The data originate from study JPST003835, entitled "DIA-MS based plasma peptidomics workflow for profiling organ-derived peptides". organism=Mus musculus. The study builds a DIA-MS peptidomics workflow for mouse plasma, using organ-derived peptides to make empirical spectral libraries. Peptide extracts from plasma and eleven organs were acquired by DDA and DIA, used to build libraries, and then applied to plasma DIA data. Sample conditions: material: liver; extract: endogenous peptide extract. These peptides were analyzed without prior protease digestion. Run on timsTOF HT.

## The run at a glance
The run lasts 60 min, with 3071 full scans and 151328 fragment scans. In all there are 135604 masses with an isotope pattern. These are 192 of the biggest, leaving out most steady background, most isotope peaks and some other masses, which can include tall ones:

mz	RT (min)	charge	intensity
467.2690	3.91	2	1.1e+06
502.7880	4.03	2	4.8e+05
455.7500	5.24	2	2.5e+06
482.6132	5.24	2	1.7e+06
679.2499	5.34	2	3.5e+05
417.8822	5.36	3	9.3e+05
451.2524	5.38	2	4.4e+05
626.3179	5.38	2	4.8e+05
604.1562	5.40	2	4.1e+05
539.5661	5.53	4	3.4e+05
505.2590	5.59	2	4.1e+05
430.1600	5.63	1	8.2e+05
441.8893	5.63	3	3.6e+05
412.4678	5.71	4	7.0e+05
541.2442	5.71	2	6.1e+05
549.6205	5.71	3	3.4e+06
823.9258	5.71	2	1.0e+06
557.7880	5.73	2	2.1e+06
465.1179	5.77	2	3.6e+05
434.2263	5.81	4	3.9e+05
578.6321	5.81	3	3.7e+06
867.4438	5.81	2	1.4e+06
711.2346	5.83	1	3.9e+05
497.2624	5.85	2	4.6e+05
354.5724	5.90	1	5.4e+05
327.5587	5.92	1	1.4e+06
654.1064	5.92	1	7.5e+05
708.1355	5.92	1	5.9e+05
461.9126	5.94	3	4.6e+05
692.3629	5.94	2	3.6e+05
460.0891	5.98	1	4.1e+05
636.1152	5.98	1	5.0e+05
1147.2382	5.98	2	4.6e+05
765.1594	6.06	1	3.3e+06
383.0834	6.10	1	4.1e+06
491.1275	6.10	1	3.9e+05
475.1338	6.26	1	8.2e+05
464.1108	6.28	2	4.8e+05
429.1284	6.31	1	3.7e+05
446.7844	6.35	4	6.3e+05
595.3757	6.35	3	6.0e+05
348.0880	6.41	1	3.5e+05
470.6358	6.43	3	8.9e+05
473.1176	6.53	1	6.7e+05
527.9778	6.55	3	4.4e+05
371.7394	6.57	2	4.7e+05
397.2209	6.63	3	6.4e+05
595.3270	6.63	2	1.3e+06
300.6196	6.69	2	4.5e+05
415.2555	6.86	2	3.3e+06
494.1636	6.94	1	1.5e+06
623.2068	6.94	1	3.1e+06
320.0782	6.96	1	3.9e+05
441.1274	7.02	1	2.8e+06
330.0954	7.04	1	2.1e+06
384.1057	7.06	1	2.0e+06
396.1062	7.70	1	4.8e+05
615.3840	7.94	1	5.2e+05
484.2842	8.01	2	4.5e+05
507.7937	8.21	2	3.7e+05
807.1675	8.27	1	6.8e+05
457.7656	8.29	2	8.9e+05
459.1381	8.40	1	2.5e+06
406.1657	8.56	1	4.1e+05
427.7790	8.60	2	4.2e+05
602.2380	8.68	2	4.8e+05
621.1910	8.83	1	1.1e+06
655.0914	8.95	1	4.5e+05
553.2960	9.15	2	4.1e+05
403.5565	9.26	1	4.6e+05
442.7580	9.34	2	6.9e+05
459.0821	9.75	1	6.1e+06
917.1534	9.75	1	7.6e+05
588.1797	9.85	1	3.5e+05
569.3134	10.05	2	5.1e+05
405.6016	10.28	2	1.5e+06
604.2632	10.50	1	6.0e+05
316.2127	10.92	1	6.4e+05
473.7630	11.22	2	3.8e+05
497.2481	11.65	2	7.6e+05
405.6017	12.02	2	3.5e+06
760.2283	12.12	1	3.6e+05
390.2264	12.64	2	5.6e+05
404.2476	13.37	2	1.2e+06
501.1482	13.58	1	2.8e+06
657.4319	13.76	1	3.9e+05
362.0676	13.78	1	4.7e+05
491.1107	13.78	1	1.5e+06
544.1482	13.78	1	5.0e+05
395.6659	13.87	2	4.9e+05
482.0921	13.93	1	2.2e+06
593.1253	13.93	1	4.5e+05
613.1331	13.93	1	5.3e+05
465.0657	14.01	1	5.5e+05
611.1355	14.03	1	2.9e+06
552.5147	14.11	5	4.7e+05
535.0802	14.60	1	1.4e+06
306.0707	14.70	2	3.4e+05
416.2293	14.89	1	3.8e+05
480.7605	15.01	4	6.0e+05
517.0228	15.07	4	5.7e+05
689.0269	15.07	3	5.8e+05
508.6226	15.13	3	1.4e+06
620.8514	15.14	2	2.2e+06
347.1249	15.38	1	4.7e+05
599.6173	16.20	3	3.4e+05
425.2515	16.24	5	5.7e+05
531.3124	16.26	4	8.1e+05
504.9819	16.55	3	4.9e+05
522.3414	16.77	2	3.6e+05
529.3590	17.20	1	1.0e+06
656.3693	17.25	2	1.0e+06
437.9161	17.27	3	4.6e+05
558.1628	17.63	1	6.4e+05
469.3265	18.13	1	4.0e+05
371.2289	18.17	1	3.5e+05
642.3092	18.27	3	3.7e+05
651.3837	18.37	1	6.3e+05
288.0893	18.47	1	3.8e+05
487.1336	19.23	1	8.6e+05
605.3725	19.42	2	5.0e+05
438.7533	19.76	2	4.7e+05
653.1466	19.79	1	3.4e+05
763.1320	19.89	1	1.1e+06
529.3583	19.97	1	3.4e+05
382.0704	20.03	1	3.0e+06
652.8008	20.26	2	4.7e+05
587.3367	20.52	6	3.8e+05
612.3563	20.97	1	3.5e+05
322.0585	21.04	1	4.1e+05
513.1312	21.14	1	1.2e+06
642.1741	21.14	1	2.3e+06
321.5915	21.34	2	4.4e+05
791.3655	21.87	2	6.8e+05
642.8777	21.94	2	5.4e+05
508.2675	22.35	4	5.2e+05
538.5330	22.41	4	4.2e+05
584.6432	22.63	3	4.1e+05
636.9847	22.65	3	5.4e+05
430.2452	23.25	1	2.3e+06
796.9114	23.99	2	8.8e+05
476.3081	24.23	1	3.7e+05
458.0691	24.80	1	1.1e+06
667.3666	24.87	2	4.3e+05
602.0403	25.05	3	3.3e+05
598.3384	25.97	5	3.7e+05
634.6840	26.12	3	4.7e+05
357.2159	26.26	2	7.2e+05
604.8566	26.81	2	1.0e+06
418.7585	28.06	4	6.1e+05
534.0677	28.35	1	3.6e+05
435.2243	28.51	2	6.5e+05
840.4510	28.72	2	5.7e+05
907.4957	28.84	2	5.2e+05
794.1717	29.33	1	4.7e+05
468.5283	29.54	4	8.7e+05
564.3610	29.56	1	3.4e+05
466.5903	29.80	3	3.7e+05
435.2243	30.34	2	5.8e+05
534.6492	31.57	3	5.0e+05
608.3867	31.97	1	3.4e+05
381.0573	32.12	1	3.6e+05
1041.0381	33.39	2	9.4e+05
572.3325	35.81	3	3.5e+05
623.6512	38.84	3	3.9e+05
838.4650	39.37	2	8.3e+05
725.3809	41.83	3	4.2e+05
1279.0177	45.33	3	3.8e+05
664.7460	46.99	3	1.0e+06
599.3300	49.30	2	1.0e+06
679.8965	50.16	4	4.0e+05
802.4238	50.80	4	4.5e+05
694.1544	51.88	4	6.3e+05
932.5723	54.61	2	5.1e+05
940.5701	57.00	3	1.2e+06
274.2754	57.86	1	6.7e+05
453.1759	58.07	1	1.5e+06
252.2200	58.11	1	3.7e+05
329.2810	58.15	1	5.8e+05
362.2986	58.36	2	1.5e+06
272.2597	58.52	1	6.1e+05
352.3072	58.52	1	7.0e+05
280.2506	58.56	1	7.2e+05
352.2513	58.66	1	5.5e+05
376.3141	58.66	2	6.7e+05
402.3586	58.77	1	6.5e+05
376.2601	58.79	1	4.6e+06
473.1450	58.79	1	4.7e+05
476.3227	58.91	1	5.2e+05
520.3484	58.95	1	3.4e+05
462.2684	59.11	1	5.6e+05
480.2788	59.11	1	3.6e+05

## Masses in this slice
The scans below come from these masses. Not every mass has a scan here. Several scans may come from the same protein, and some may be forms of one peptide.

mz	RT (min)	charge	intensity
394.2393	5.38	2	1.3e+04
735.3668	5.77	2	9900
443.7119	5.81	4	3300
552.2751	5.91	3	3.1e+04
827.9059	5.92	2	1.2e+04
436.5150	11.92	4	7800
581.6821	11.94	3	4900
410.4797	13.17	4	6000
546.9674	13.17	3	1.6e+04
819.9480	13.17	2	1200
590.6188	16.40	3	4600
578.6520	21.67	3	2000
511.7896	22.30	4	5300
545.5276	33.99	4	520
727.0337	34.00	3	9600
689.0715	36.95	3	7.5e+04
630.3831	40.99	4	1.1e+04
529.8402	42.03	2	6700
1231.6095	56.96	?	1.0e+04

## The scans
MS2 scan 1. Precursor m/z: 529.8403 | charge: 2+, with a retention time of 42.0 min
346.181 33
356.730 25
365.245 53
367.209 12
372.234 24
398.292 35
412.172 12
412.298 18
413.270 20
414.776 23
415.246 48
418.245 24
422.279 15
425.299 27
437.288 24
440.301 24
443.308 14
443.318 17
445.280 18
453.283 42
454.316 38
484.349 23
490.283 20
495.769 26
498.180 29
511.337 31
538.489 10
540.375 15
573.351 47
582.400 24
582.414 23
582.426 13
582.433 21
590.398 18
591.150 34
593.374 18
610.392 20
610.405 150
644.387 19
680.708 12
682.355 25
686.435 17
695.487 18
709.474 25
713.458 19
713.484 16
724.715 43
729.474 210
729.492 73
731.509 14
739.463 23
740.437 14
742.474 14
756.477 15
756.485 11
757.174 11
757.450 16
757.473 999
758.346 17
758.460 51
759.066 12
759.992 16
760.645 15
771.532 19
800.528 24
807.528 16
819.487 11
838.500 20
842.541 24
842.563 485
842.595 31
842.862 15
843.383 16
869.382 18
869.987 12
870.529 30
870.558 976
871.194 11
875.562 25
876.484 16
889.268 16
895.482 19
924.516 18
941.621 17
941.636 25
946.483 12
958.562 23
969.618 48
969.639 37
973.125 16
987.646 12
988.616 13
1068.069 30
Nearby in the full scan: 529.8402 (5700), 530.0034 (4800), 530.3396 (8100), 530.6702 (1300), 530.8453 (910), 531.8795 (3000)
Proposed peptide: ALLRGVFIVA
How sure: 99%
Fragment matches:
- y9, 987.646
- b4, 454.316
- b5, 511.337
- b6, 610.405
- b7, 757.473
- b8, 870.558
- b9, 969.618
- b4-NH3, 437.288
- b6-NH3, 593.374
- b7-H2O, 739.463
- a6, 582.414
- a7, 729.474
- a8, 842.563
- a9, 941.636
- int(LLRG), 440.301

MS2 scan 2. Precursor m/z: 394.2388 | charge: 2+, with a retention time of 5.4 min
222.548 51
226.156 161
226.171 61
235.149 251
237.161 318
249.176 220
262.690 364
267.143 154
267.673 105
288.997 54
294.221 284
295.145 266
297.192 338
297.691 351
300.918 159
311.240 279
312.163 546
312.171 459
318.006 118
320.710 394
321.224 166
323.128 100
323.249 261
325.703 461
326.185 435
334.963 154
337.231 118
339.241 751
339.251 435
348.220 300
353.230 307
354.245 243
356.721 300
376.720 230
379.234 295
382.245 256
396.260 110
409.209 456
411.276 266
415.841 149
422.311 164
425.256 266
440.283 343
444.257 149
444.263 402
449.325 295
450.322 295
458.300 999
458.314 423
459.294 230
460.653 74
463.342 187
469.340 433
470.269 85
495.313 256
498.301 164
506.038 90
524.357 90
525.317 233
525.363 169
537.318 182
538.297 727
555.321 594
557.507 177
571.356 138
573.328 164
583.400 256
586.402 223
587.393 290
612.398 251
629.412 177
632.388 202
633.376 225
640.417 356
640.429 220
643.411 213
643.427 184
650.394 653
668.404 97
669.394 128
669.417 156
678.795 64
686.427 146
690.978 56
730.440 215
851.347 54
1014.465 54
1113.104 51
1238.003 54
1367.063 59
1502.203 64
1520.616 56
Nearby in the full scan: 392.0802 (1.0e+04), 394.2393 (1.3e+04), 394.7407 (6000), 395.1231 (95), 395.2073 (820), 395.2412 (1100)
Proposed peptide: GSGKPKLT
How sure: 99%
Fragment matches:
- y4, 458.300
- y6, 643.411
- y7, 730.440
- b6, 555.321
- b7, 668.404
- y4-H2O, 440.283
- y7-H2O++, 356.721
- b4-H2O, 312.163
- b6-H2O, 537.318
- b6-NH3, 538.297
- b7-H2O, 650.394
- b7-H2O++, 325.703

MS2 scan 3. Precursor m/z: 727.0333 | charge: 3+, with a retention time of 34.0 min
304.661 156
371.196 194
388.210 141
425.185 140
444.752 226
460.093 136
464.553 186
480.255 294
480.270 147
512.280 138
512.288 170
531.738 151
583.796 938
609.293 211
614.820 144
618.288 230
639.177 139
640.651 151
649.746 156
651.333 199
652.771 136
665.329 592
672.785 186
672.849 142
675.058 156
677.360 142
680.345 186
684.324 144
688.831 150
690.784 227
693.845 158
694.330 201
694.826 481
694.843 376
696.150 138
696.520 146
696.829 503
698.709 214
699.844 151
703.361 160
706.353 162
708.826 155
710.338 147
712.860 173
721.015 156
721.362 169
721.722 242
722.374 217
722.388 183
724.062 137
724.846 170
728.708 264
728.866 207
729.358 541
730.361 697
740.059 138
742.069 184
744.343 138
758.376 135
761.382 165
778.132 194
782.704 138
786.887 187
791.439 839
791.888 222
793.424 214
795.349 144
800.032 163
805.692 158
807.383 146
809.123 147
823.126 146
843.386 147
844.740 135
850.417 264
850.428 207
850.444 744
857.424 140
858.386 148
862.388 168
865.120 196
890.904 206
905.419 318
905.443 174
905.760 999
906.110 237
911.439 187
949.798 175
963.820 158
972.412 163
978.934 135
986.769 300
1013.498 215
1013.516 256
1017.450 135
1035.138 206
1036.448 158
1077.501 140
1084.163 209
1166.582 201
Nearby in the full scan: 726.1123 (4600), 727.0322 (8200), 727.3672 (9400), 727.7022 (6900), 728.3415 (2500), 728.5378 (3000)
Proposed peptide: KHSLPDLPYDYGALEPHIN
How sure: 99%
Fragment matches:
- y4, 480.255
- y5, 609.293
- y6, 722.388
- y7, 793.424
- y8, 850.444
- y9, 1013.498
- y12++, 694.826
- y15++, 857.424
- b7, 791.439
- b8++, 444.752
- b10, 1166.582
- b10++, 583.796
- b11++, 665.329
- b12++, 693.845
- b13++, 729.358
- b15++, 850.417
- y7-H2O++, 388.210
- y16-NH3++, 905.443
- precursor-H2O+++, 721.015
- precursor-NH3+++, 721.362
- int(GALE), 371.196

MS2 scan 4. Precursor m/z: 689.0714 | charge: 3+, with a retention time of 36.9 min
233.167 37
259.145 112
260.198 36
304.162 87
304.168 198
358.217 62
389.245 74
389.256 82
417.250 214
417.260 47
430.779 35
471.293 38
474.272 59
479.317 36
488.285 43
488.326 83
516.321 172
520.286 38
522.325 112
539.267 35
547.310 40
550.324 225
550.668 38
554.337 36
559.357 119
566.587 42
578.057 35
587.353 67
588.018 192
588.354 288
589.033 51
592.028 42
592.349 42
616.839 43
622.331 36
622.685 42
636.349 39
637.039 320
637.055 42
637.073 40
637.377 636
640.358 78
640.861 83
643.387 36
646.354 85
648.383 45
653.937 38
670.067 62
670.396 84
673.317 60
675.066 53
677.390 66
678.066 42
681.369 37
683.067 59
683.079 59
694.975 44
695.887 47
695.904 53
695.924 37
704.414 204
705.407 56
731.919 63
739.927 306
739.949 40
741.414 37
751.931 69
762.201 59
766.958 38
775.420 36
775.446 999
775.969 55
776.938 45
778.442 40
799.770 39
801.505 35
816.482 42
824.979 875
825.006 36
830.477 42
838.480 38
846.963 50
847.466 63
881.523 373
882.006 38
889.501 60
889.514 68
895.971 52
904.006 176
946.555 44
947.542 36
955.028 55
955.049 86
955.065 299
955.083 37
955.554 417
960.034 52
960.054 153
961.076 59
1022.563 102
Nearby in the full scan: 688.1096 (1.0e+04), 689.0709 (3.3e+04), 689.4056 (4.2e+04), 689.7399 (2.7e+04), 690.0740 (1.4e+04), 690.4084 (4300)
Proposed peptide: GVFIVAAKRTPFGAYGGLLK
How sure: 99%
Fragment matches:
- y2, 260.198
- y8, 778.442
- y10, 1022.563
- y12++, 640.358
- y13++, 704.414
- y14++, 739.927
- y15++, 775.446
- y16++, 824.979
- y17++, 881.523
- y17+++, 588.018
- y18++, 955.049
- y18+++, 637.039
- y19+++, 670.067
- b3, 304.168
- b4, 417.250
- b5, 516.321
- b6, 587.353
- b10++, 522.325
- b17++, 846.963
- b19++, 960.054
- y13-NH3++, 695.887
- y16-NH3++, 816.482
- y18-NH3++, 946.555
- a4, 389.256
- a5, 488.326
- a6, 559.357
- precursor-H2O+++, 683.067
- y17+++ isotope, 588.354
- y18+++ isotope, 637.377
- y12++ isotope, 640.861
- y19+++ isotope, 670.396
- b17++ isotope, 847.466

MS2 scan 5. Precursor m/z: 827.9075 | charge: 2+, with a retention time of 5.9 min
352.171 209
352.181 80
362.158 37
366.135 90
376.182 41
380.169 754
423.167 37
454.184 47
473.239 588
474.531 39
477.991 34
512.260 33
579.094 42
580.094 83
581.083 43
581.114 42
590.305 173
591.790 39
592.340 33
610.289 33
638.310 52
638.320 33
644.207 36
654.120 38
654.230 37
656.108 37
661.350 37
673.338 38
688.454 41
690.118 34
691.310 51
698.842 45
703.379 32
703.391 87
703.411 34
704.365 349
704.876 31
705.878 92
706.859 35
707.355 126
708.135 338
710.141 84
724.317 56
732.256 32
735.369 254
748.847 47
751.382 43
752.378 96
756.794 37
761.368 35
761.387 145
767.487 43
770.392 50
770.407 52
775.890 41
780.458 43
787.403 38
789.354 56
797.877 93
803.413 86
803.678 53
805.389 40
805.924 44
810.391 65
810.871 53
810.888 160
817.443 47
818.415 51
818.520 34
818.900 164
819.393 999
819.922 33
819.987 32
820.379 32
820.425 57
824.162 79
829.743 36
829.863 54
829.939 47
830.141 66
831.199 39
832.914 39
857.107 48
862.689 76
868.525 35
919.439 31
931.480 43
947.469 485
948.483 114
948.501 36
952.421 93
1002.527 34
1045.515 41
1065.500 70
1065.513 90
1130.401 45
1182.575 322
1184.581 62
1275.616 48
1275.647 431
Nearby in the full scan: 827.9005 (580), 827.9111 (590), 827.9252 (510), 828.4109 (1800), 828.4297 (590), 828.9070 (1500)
Proposed peptide: ANGHPILNNNHPKND
How sure: 99%
Fragment matches:
- y3, 376.182
- y4, 473.239
- y5, 610.289
- y8, 952.421
- y9, 1065.513
- y11, 1275.647
- y11++, 638.320
- y12++, 706.859
- y13++, 735.369
- b4, 380.169
- b6, 590.305
- b7, 703.391
- b8, 817.443
- b9, 931.480
- b10, 1045.515
- b11, 1182.575
- b11++, 591.790
- b13++, 704.365
- b14++, 761.387
- y7-H2O, 820.379
- b4-H2O, 362.158
- b14-H2O++, 752.378
- a4, 352.171
- precursor-H2O++, 818.900
- precursor-NH3++, 819.393

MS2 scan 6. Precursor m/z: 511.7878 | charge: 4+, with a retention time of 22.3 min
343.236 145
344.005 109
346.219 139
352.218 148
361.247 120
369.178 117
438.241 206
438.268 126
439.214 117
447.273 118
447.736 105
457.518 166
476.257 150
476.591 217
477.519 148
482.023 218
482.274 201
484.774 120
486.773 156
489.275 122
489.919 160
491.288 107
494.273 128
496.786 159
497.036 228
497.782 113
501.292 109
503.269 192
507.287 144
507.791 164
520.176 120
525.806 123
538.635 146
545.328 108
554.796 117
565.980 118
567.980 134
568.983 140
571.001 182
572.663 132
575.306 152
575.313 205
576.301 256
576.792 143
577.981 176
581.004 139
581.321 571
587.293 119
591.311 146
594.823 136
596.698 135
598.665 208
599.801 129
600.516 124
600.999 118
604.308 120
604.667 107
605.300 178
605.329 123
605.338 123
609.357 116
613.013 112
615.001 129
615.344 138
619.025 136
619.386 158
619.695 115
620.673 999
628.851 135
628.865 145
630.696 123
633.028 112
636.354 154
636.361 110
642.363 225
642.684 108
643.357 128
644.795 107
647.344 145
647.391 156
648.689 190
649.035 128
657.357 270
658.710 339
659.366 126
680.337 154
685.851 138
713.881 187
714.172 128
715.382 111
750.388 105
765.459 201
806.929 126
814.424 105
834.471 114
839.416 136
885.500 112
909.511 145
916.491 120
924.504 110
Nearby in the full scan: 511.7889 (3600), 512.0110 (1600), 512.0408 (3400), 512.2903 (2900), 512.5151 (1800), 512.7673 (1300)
Proposed peptide: AIKRDFGSFEKFKEKLT
How sure: 99%
Fragment matches:
- y3, 361.247
- y6, 765.459
- y7++, 447.273
- y10++, 628.851
- y11++, 657.357
- y14+++, 577.981
- y15+++, 620.673
- b8++, 438.241
- b10++, 576.301
- b12++, 713.881
- b12+++, 476.257
- b15+++, 604.667
- b16+++, 642.363
- y3-H2O, 343.236
- y7-H2O++, 438.268
- b9-NH3++, 503.269
- precursor-H2O++++, 507.287
- b12+++ isotope, 476.591

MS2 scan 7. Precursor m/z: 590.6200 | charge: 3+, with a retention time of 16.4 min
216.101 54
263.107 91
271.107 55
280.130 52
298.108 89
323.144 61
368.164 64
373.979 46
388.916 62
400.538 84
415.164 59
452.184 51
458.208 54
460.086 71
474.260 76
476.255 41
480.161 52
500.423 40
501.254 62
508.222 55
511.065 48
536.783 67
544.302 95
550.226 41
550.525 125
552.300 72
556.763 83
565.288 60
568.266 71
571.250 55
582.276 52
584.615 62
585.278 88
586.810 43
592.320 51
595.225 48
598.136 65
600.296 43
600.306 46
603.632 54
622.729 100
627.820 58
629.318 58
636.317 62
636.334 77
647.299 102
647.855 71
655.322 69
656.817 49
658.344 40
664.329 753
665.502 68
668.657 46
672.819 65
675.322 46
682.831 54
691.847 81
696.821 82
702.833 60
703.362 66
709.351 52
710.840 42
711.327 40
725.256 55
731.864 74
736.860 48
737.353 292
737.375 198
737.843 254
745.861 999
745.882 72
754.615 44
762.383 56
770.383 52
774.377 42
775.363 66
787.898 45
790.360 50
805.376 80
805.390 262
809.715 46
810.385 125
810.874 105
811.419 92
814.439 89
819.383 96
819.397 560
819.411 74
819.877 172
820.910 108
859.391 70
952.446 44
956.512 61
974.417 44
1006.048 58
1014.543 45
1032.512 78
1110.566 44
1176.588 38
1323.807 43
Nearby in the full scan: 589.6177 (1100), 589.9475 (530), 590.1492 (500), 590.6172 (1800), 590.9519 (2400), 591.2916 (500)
Proposed peptide: SQQRWKAANEAGYFN
How sure: 99%
Fragment matches:
- y2, 280.130
- y5, 571.250
- b2, 216.101
- b6, 814.439
- b8, 956.512
- b10++, 600.296
- b12++, 664.329
- b13++, 745.861
- b14++, 819.397
- y2-NH3, 263.107
- b12-H2O++, 655.322
- b13-H2O++, 736.860
- b13-NH3++, 737.353
- b14-H2O++, 810.385
- b14-NH3++, 810.874
- precursor-H2O+++, 584.615
- int(GYF), 368.164

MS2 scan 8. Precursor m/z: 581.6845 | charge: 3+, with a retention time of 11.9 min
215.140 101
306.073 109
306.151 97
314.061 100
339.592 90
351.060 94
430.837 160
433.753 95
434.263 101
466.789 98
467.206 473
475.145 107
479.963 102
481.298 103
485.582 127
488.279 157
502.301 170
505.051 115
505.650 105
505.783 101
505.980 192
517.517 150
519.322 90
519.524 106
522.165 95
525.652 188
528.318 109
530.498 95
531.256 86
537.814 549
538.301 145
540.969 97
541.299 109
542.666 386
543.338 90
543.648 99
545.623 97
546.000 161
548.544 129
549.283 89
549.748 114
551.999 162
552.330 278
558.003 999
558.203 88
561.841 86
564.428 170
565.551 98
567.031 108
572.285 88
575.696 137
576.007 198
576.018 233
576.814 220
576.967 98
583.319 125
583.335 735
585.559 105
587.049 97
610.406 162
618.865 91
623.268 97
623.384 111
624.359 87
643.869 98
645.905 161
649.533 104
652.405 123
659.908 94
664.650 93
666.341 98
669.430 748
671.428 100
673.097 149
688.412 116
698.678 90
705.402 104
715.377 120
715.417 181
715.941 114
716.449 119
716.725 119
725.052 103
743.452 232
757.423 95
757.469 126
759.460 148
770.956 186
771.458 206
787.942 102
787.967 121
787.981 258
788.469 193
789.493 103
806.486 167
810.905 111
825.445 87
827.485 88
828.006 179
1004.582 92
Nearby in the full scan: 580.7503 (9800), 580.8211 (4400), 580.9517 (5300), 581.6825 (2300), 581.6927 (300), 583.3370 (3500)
Proposed peptide: APGSGKPKLTHPGKAILA
How sure: 90%
Fragment matches:
- y7, 669.430
- y8, 806.486
- y12++, 623.384
- y14++, 715.941
- y15++, 759.460
- y16++, 787.967
- y16+++, 525.652
- y17+++, 558.003
- b11++, 537.814
- b16++, 770.956
- b17++, 827.485
- y7-NH3, 652.405
- y10-NH3++, 502.301
- b8-H2O, 705.402
- precursor-NH3+++, 576.007
- y14++ isotope, 716.449
- b16++ isotope, 771.458
- y16++ isotope, 788.469

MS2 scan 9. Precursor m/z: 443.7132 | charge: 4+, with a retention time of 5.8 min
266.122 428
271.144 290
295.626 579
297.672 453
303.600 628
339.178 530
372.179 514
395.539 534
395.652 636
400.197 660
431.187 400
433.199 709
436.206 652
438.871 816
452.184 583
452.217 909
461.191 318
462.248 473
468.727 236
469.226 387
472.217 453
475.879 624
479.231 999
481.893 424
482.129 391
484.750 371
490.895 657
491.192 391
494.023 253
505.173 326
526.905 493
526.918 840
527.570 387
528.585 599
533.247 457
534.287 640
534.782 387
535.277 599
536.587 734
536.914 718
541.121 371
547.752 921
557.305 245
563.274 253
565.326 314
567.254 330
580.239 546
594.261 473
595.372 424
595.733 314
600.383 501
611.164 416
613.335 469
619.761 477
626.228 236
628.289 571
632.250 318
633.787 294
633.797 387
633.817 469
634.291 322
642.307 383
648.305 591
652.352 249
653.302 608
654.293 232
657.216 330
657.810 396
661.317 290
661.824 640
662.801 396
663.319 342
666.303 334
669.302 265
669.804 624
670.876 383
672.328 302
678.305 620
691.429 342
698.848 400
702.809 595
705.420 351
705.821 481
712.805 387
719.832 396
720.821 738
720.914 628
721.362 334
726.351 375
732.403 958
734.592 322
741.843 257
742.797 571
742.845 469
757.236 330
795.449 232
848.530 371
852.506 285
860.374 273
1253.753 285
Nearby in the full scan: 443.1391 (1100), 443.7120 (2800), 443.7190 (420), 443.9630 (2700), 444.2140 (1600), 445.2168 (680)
Proposed peptide: GAAAYSLSQSTGQDSCIL
How sure: 55%
Fragment matches:
- y6, 678.305
- b4, 271.144
- b8, 721.362

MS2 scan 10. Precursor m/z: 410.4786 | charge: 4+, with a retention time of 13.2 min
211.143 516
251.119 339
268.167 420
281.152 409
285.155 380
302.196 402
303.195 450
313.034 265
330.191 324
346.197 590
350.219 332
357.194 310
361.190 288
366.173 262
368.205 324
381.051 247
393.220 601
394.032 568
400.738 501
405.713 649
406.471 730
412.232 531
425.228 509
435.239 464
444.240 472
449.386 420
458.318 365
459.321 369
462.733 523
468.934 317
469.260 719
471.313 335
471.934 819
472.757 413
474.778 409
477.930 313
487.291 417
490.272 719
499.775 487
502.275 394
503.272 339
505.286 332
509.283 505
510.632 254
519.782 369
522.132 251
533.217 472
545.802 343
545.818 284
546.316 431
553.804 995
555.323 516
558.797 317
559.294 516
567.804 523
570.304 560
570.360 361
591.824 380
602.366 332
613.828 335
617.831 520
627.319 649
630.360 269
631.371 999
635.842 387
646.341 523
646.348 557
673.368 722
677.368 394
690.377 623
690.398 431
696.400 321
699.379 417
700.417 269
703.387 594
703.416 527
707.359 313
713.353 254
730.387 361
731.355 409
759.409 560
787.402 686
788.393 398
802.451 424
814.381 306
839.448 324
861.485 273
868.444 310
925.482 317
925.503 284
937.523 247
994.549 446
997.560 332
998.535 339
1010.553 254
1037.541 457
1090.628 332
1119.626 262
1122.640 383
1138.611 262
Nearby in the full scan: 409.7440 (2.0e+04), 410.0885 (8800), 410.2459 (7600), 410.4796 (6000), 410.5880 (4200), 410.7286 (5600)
Proposed peptide: HPLGGSGSRITAHLVH
How sure: 95%
Fragment matches:
- y4, 505.286
- y6, 677.368
- y10, 1090.628
- y10++, 545.802
- y11+++, 393.220
- y12++, 617.831
- y12+++, 412.232
- y13++, 646.348
- y14+++, 468.934
- b9++, 425.228
- b12++, 567.804
- y3-H2O, 350.219
- b3-H2O, 330.191
- b5-H2O, 444.240
- b10-H2O++, 472.757
- b12-H2O++, 558.797
- b12-NH3++, 559.294
- b13-H2O++, 627.319

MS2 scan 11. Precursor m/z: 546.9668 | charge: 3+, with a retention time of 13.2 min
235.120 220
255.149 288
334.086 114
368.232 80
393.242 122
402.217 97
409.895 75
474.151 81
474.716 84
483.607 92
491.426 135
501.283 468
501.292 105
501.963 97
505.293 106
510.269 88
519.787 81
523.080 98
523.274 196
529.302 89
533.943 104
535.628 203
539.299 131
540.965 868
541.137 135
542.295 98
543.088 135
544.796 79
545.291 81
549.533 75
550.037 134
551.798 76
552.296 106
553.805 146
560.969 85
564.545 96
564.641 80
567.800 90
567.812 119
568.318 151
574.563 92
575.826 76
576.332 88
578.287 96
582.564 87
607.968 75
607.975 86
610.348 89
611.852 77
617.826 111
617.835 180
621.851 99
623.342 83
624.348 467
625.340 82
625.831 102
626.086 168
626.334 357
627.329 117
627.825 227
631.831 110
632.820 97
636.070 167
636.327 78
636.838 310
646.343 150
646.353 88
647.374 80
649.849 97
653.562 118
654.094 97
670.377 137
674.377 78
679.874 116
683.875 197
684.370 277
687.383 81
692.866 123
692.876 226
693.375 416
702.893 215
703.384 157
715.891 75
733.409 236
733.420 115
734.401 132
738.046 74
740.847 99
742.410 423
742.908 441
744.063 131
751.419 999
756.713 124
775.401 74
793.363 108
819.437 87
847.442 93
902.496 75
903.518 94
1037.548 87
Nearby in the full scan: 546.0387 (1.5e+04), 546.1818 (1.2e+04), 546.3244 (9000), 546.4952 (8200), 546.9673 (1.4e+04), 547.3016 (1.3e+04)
Same neutral mass as scan 10, in a different charge state and at about the same time. Recurring here: scan 10's b12++, y4, y12++ and y13++.
Proposed peptide: HPLGGSGSRITAHLVH
How sure: 99%
Fragment matches:
- y2, 255.149
- y3, 368.232
- y4, 505.293
- y5, 576.332
- y12++, 617.835
- y13++, 646.343
- y14++, 702.893
- y15++, 751.419
- y15+++, 501.283
- b2, 235.120
- b12++, 567.800
- b13++, 636.327
- b14++, 692.876
- b15++, 742.410
- y15-NH3++, 742.908
- b11-H2O++, 523.274
- b13-H2O++, 627.329
- b13-NH3++, 627.825
- b14-H2O++, 683.875
- b14-NH3++, 684.370
- b15-H2O++, 733.409
- precursor-H2O+++, 540.965

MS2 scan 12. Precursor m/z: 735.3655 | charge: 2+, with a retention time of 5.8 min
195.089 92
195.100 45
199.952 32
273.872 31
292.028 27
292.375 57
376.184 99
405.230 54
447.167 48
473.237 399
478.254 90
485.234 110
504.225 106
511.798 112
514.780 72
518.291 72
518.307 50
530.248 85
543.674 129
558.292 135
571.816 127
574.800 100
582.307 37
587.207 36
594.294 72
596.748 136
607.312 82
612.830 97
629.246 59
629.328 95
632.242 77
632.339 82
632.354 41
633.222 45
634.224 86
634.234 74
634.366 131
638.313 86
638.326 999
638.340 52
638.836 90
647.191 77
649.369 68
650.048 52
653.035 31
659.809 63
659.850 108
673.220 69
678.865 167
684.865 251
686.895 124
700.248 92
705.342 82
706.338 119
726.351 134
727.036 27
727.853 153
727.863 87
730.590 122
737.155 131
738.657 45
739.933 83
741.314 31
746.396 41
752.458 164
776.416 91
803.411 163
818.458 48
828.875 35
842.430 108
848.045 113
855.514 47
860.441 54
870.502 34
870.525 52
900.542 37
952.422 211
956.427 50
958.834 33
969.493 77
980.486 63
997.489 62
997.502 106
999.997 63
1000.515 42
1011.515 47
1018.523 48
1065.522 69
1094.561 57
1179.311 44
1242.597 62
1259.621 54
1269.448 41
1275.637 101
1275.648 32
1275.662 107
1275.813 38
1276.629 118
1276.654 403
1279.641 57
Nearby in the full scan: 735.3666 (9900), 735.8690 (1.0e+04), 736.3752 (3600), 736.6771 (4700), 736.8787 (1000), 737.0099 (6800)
Compared with scan 5, this peptide measures about 185.08 Da lighter. The peaks in common include scan 5's y3, y4, y8, y9, y11 and y11++. Shifted by that mass: that scan's b4 to 195.089 (b2 here), b6 to 405.230 (b4 here), b7 to 518.307 (b5 here), b8 to 632.354 (b6 here), b9 to 746.396 (b7 here).
Proposed peptide: GHPILNNNHPKND
How sure: 99%
Fragment matches:
- y3, 376.184
- y4, 473.237
- y8, 952.422
- y9, 1065.522
- y11, 1275.648
- y11++, 638.326
- b2, 195.089
- b4, 405.230
- b5, 518.307
- b6, 632.354
- b7, 746.396
- b8, 860.441
- b9, 997.502
- b10, 1094.561
- y6-H2O, 706.338
- y11-H2O++, 629.328
- b8-H2O, 842.430
- b9-NH3, 980.486
- b12-H2O++, 659.850
- precursor-H2O++, 726.351

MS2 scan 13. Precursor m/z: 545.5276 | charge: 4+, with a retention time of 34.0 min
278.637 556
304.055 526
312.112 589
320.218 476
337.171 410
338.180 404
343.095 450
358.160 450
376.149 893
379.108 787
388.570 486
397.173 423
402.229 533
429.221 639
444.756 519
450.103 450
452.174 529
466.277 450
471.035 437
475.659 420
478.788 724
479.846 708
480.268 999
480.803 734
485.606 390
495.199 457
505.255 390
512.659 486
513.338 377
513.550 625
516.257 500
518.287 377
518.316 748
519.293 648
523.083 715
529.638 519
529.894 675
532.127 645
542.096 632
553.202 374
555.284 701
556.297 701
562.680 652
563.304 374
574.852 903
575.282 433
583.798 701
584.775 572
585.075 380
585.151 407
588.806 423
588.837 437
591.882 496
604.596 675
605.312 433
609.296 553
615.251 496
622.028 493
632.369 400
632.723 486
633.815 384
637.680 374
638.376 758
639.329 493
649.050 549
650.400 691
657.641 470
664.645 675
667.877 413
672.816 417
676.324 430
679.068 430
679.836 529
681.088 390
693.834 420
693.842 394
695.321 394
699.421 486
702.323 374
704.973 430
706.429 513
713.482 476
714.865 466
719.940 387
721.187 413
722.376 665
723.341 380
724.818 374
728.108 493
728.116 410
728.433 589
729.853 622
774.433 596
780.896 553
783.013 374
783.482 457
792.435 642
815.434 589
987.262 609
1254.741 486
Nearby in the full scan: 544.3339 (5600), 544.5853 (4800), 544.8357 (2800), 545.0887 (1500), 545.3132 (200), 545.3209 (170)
The same neutral mass as scan 3, in a different charge state and at about the same time. The peaks in common include that scan's b8++, b10++, b12++, y5 and y6.
Proposed peptide: KHSLPDLPYDYGALEPHIN
How sure: 90%
Fragment matches:
- y5, 609.296
- y6, 722.376
- b4, 466.277
- b8++, 444.756
- b10++, 583.798
- b12++, 693.834
- b10-NH3++, 575.282

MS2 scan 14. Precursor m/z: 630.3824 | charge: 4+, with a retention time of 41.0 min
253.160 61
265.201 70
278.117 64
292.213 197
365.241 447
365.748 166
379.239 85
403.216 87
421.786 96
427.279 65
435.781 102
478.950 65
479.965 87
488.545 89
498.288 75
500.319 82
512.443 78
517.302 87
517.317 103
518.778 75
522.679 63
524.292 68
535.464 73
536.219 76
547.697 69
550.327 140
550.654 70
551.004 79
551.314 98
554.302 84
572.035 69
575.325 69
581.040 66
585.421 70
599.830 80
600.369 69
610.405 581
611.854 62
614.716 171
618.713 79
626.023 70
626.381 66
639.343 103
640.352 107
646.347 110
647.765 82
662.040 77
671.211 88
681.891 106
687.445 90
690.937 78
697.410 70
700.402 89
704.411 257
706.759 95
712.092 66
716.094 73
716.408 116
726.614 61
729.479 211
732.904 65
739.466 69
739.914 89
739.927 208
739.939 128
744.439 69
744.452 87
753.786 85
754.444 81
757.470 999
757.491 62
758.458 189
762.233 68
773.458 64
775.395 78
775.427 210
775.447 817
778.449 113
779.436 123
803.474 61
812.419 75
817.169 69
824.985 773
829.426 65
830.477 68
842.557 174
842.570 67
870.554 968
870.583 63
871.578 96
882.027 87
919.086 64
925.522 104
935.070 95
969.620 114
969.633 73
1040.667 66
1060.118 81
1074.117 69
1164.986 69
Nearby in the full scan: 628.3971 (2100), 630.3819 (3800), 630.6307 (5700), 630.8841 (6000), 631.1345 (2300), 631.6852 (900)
Relative to scan 4, this peptide measures about 453.31 Da heavier. The peaks in common include that scan's y8, y12++, y13++, y14++, y15++ and y16++. Shifted by that mass: scan 4's b3 to 757.470 (b7 here), b4 to 870.554 (b8 here), b5 to 969.620 (b9 here), b6 to 1040.667 (b10 here).
Proposed peptide: ALLRGVFIVAAKRTPFGAYGGLLK
How sure: 99%
Fragment matches:
- y8, 778.449
- y9, 925.522
- y12++, 640.352
- y13++, 704.411
- y14++, 739.927
- y15++, 775.447
- y15+++, 517.302
- y16++, 824.985
- y16+++, 550.327
- b6, 610.405
- b7, 757.470
- b7++, 379.239
- b8, 870.554
- b8++, 435.781
- b9, 969.620
- b10, 1040.667
- b18++, 935.070
- b21+++, 716.094
- b22+++, 753.786
- b7-H2O, 739.466
- a7, 729.479
- a8, 842.570
- int(YGG), 278.117
- int(AAKR), 427.279

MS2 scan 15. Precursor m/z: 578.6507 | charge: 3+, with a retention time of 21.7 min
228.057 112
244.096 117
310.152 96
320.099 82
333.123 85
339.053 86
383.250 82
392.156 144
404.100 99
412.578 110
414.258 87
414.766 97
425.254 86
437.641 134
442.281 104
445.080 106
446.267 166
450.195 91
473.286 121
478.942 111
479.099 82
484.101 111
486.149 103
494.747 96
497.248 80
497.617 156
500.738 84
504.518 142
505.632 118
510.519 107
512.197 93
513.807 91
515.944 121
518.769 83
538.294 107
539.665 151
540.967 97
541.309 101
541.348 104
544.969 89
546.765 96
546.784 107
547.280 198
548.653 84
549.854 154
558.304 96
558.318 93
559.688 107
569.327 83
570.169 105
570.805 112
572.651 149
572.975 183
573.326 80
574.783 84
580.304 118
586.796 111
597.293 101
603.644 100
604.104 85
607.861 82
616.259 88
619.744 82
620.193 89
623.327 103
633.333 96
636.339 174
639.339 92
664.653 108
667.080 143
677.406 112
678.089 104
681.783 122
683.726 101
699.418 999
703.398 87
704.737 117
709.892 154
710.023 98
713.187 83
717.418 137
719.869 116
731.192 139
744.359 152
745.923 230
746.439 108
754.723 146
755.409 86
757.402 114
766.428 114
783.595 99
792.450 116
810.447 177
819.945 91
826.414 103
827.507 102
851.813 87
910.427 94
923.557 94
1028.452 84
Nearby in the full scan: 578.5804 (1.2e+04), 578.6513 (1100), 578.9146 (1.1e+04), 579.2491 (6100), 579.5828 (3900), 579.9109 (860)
Proposed peptide: NEGPKAFYKGTVPRLG
How sure: 99%
Fragment matches:
- y4, 442.281
- y5, 541.348
- y7, 699.418
- y8, 827.507
- y8++, 414.258
- y10++, 569.327
- y13++, 717.418
- y14++, 745.923
- y15++, 810.447
- b2, 244.096
- b6, 597.293
- b7, 744.359
- b10++, 546.784
- y4-NH3, 425.254
- precursor-H2O+++, 572.651
- precursor-NH3+++, 572.975

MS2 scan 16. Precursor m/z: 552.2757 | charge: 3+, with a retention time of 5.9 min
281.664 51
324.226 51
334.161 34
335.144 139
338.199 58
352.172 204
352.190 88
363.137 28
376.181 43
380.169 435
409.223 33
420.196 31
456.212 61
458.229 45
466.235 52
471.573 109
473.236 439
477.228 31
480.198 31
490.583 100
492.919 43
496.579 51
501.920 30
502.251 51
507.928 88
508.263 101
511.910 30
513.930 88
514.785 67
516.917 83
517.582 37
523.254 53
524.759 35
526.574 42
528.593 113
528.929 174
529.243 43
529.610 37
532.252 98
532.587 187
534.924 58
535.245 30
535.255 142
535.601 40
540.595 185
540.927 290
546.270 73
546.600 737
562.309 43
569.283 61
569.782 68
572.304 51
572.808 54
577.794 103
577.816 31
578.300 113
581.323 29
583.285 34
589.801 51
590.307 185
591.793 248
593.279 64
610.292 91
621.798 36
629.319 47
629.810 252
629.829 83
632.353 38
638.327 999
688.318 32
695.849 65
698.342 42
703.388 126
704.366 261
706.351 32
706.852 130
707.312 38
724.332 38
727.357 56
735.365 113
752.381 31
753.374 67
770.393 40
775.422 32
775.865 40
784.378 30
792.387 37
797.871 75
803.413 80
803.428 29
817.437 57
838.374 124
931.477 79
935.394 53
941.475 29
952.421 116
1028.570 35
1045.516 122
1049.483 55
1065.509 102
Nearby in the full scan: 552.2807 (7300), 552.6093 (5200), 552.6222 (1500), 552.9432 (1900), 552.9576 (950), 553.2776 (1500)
Same neutral mass as scan 5, in a different charge state and at about the same time. Shared peaks include scan 5's y3, y4, y5, y8, y9, y11++, y12++ and y13++.
Proposed peptide: ANGHPILNNNHPKND
How sure: 99%
Fragment matches:
- y3, 376.181
- y4, 473.236
- y5, 610.292
- y6, 724.332
- y7, 838.374
- y8, 952.421
- y9, 1065.509
- y10++, 589.801
- y11++, 638.327
- y12++, 706.852
- y12+++, 471.573
- y13++, 735.365
- y13+++, 490.583
- y14++, 792.387
- y14+++, 528.593
- b4, 380.169
- b5, 477.228
- b6, 590.307
- b7, 703.388
- b8, 817.437
- b8++, 409.223
- b9, 931.477
- b9++, 466.235
- b10, 1045.516
- b10++, 523.254
- b11++, 591.793
- b13++, 704.366
- y4-NH3, 456.212
- y5-NH3, 593.279
- y6-NH3, 707.312
- y8-NH3, 935.394
- y11-H2O++, 629.319
- y11-NH3++, 629.810
- y12-NH3++, 698.342
- b4-NH3, 363.137
- b6-H2O, 572.304
- b11-NH3++, 583.285
- b13-NH3++, 695.849
- b14-H2O++, 752.381
- a4, 352.172
- a6, 562.309
- precursor-H2O+++, 546.270
- precursor-NH3+++, 546.600
- int(PIL), 324.226
- int(NNNH), 480.198
- y14+++ isotope, 528.929

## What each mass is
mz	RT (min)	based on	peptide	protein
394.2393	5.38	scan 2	GSGKPKLT	Slc25a1
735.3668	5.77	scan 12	GHPILNNNHPKND	Cers2
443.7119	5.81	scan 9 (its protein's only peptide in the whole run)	GAAAYSLSQSTGQDSCIL (uncertain)	Myo15b, if the peptide is right (rests on one peptide)
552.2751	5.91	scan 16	ANGHPILNNNHPKND	Cers2
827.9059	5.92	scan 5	ANGHPILNNNHPKND	Cers2
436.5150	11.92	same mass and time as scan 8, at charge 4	APGSGKPKLTHPGKAILA	Slc25a1
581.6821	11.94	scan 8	APGSGKPKLTHPGKAILA	Slc25a1
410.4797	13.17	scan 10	HPLGGSGSRITAHLVH	Acaa2
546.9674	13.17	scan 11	HPLGGSGSRITAHLVH	Acaa2
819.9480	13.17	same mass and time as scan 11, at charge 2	HPLGGSGSRITAHLVH	Acaa2
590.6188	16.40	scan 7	SQQRWKAANEAGYFN	Acaa2
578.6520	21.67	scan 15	NEGPKAFYKGTVPRLG	Slc25a1
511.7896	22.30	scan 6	AIKRDFGSFEKFKEKLT	Sod2
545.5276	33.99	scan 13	KHSLPDLPYDYGALEPHIN	Sod2
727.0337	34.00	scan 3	KHSLPDLPYDYGALEPHIN	Sod2
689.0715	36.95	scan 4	GVFIVAAKRTPFGAYGGLLK	Acaa2
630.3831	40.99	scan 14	ALLRGVFIVAAKRTPFGAYGGLLK	Acaa2
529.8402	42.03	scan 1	ALLRGVFIVA	Acaa2
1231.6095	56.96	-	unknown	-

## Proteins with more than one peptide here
- Scans 1, 4, 7, 10, 11 and 14: 5 peptides of 3-ketoacyl-CoA thiolase, mitochondrial (Acaa2, Q8BWT1). These scans cover residues 2-25, 186-200 and 352-367 of its 397 residues.
- Scans 2, 8 and 15: 3 peptides of Tricarboxylate transport protein, mitochondrial (Slc25a1, Q8JZU2). These scans cover residues 14-31 and 269-284 of its 311 residues.
- Scans 3, 6 and 13: 2 peptides of Superoxide dismutase [Mn], mitochondrial (Sod2, P09671). These scans cover residues 25-43 and 120-136 of its 222 residues.
- Scans 5, 12 and 16: 2 peptides of Ceramide synthase 2 (Cers2, Q924Z4). These scans cover residues 366-380 of its 380 residues.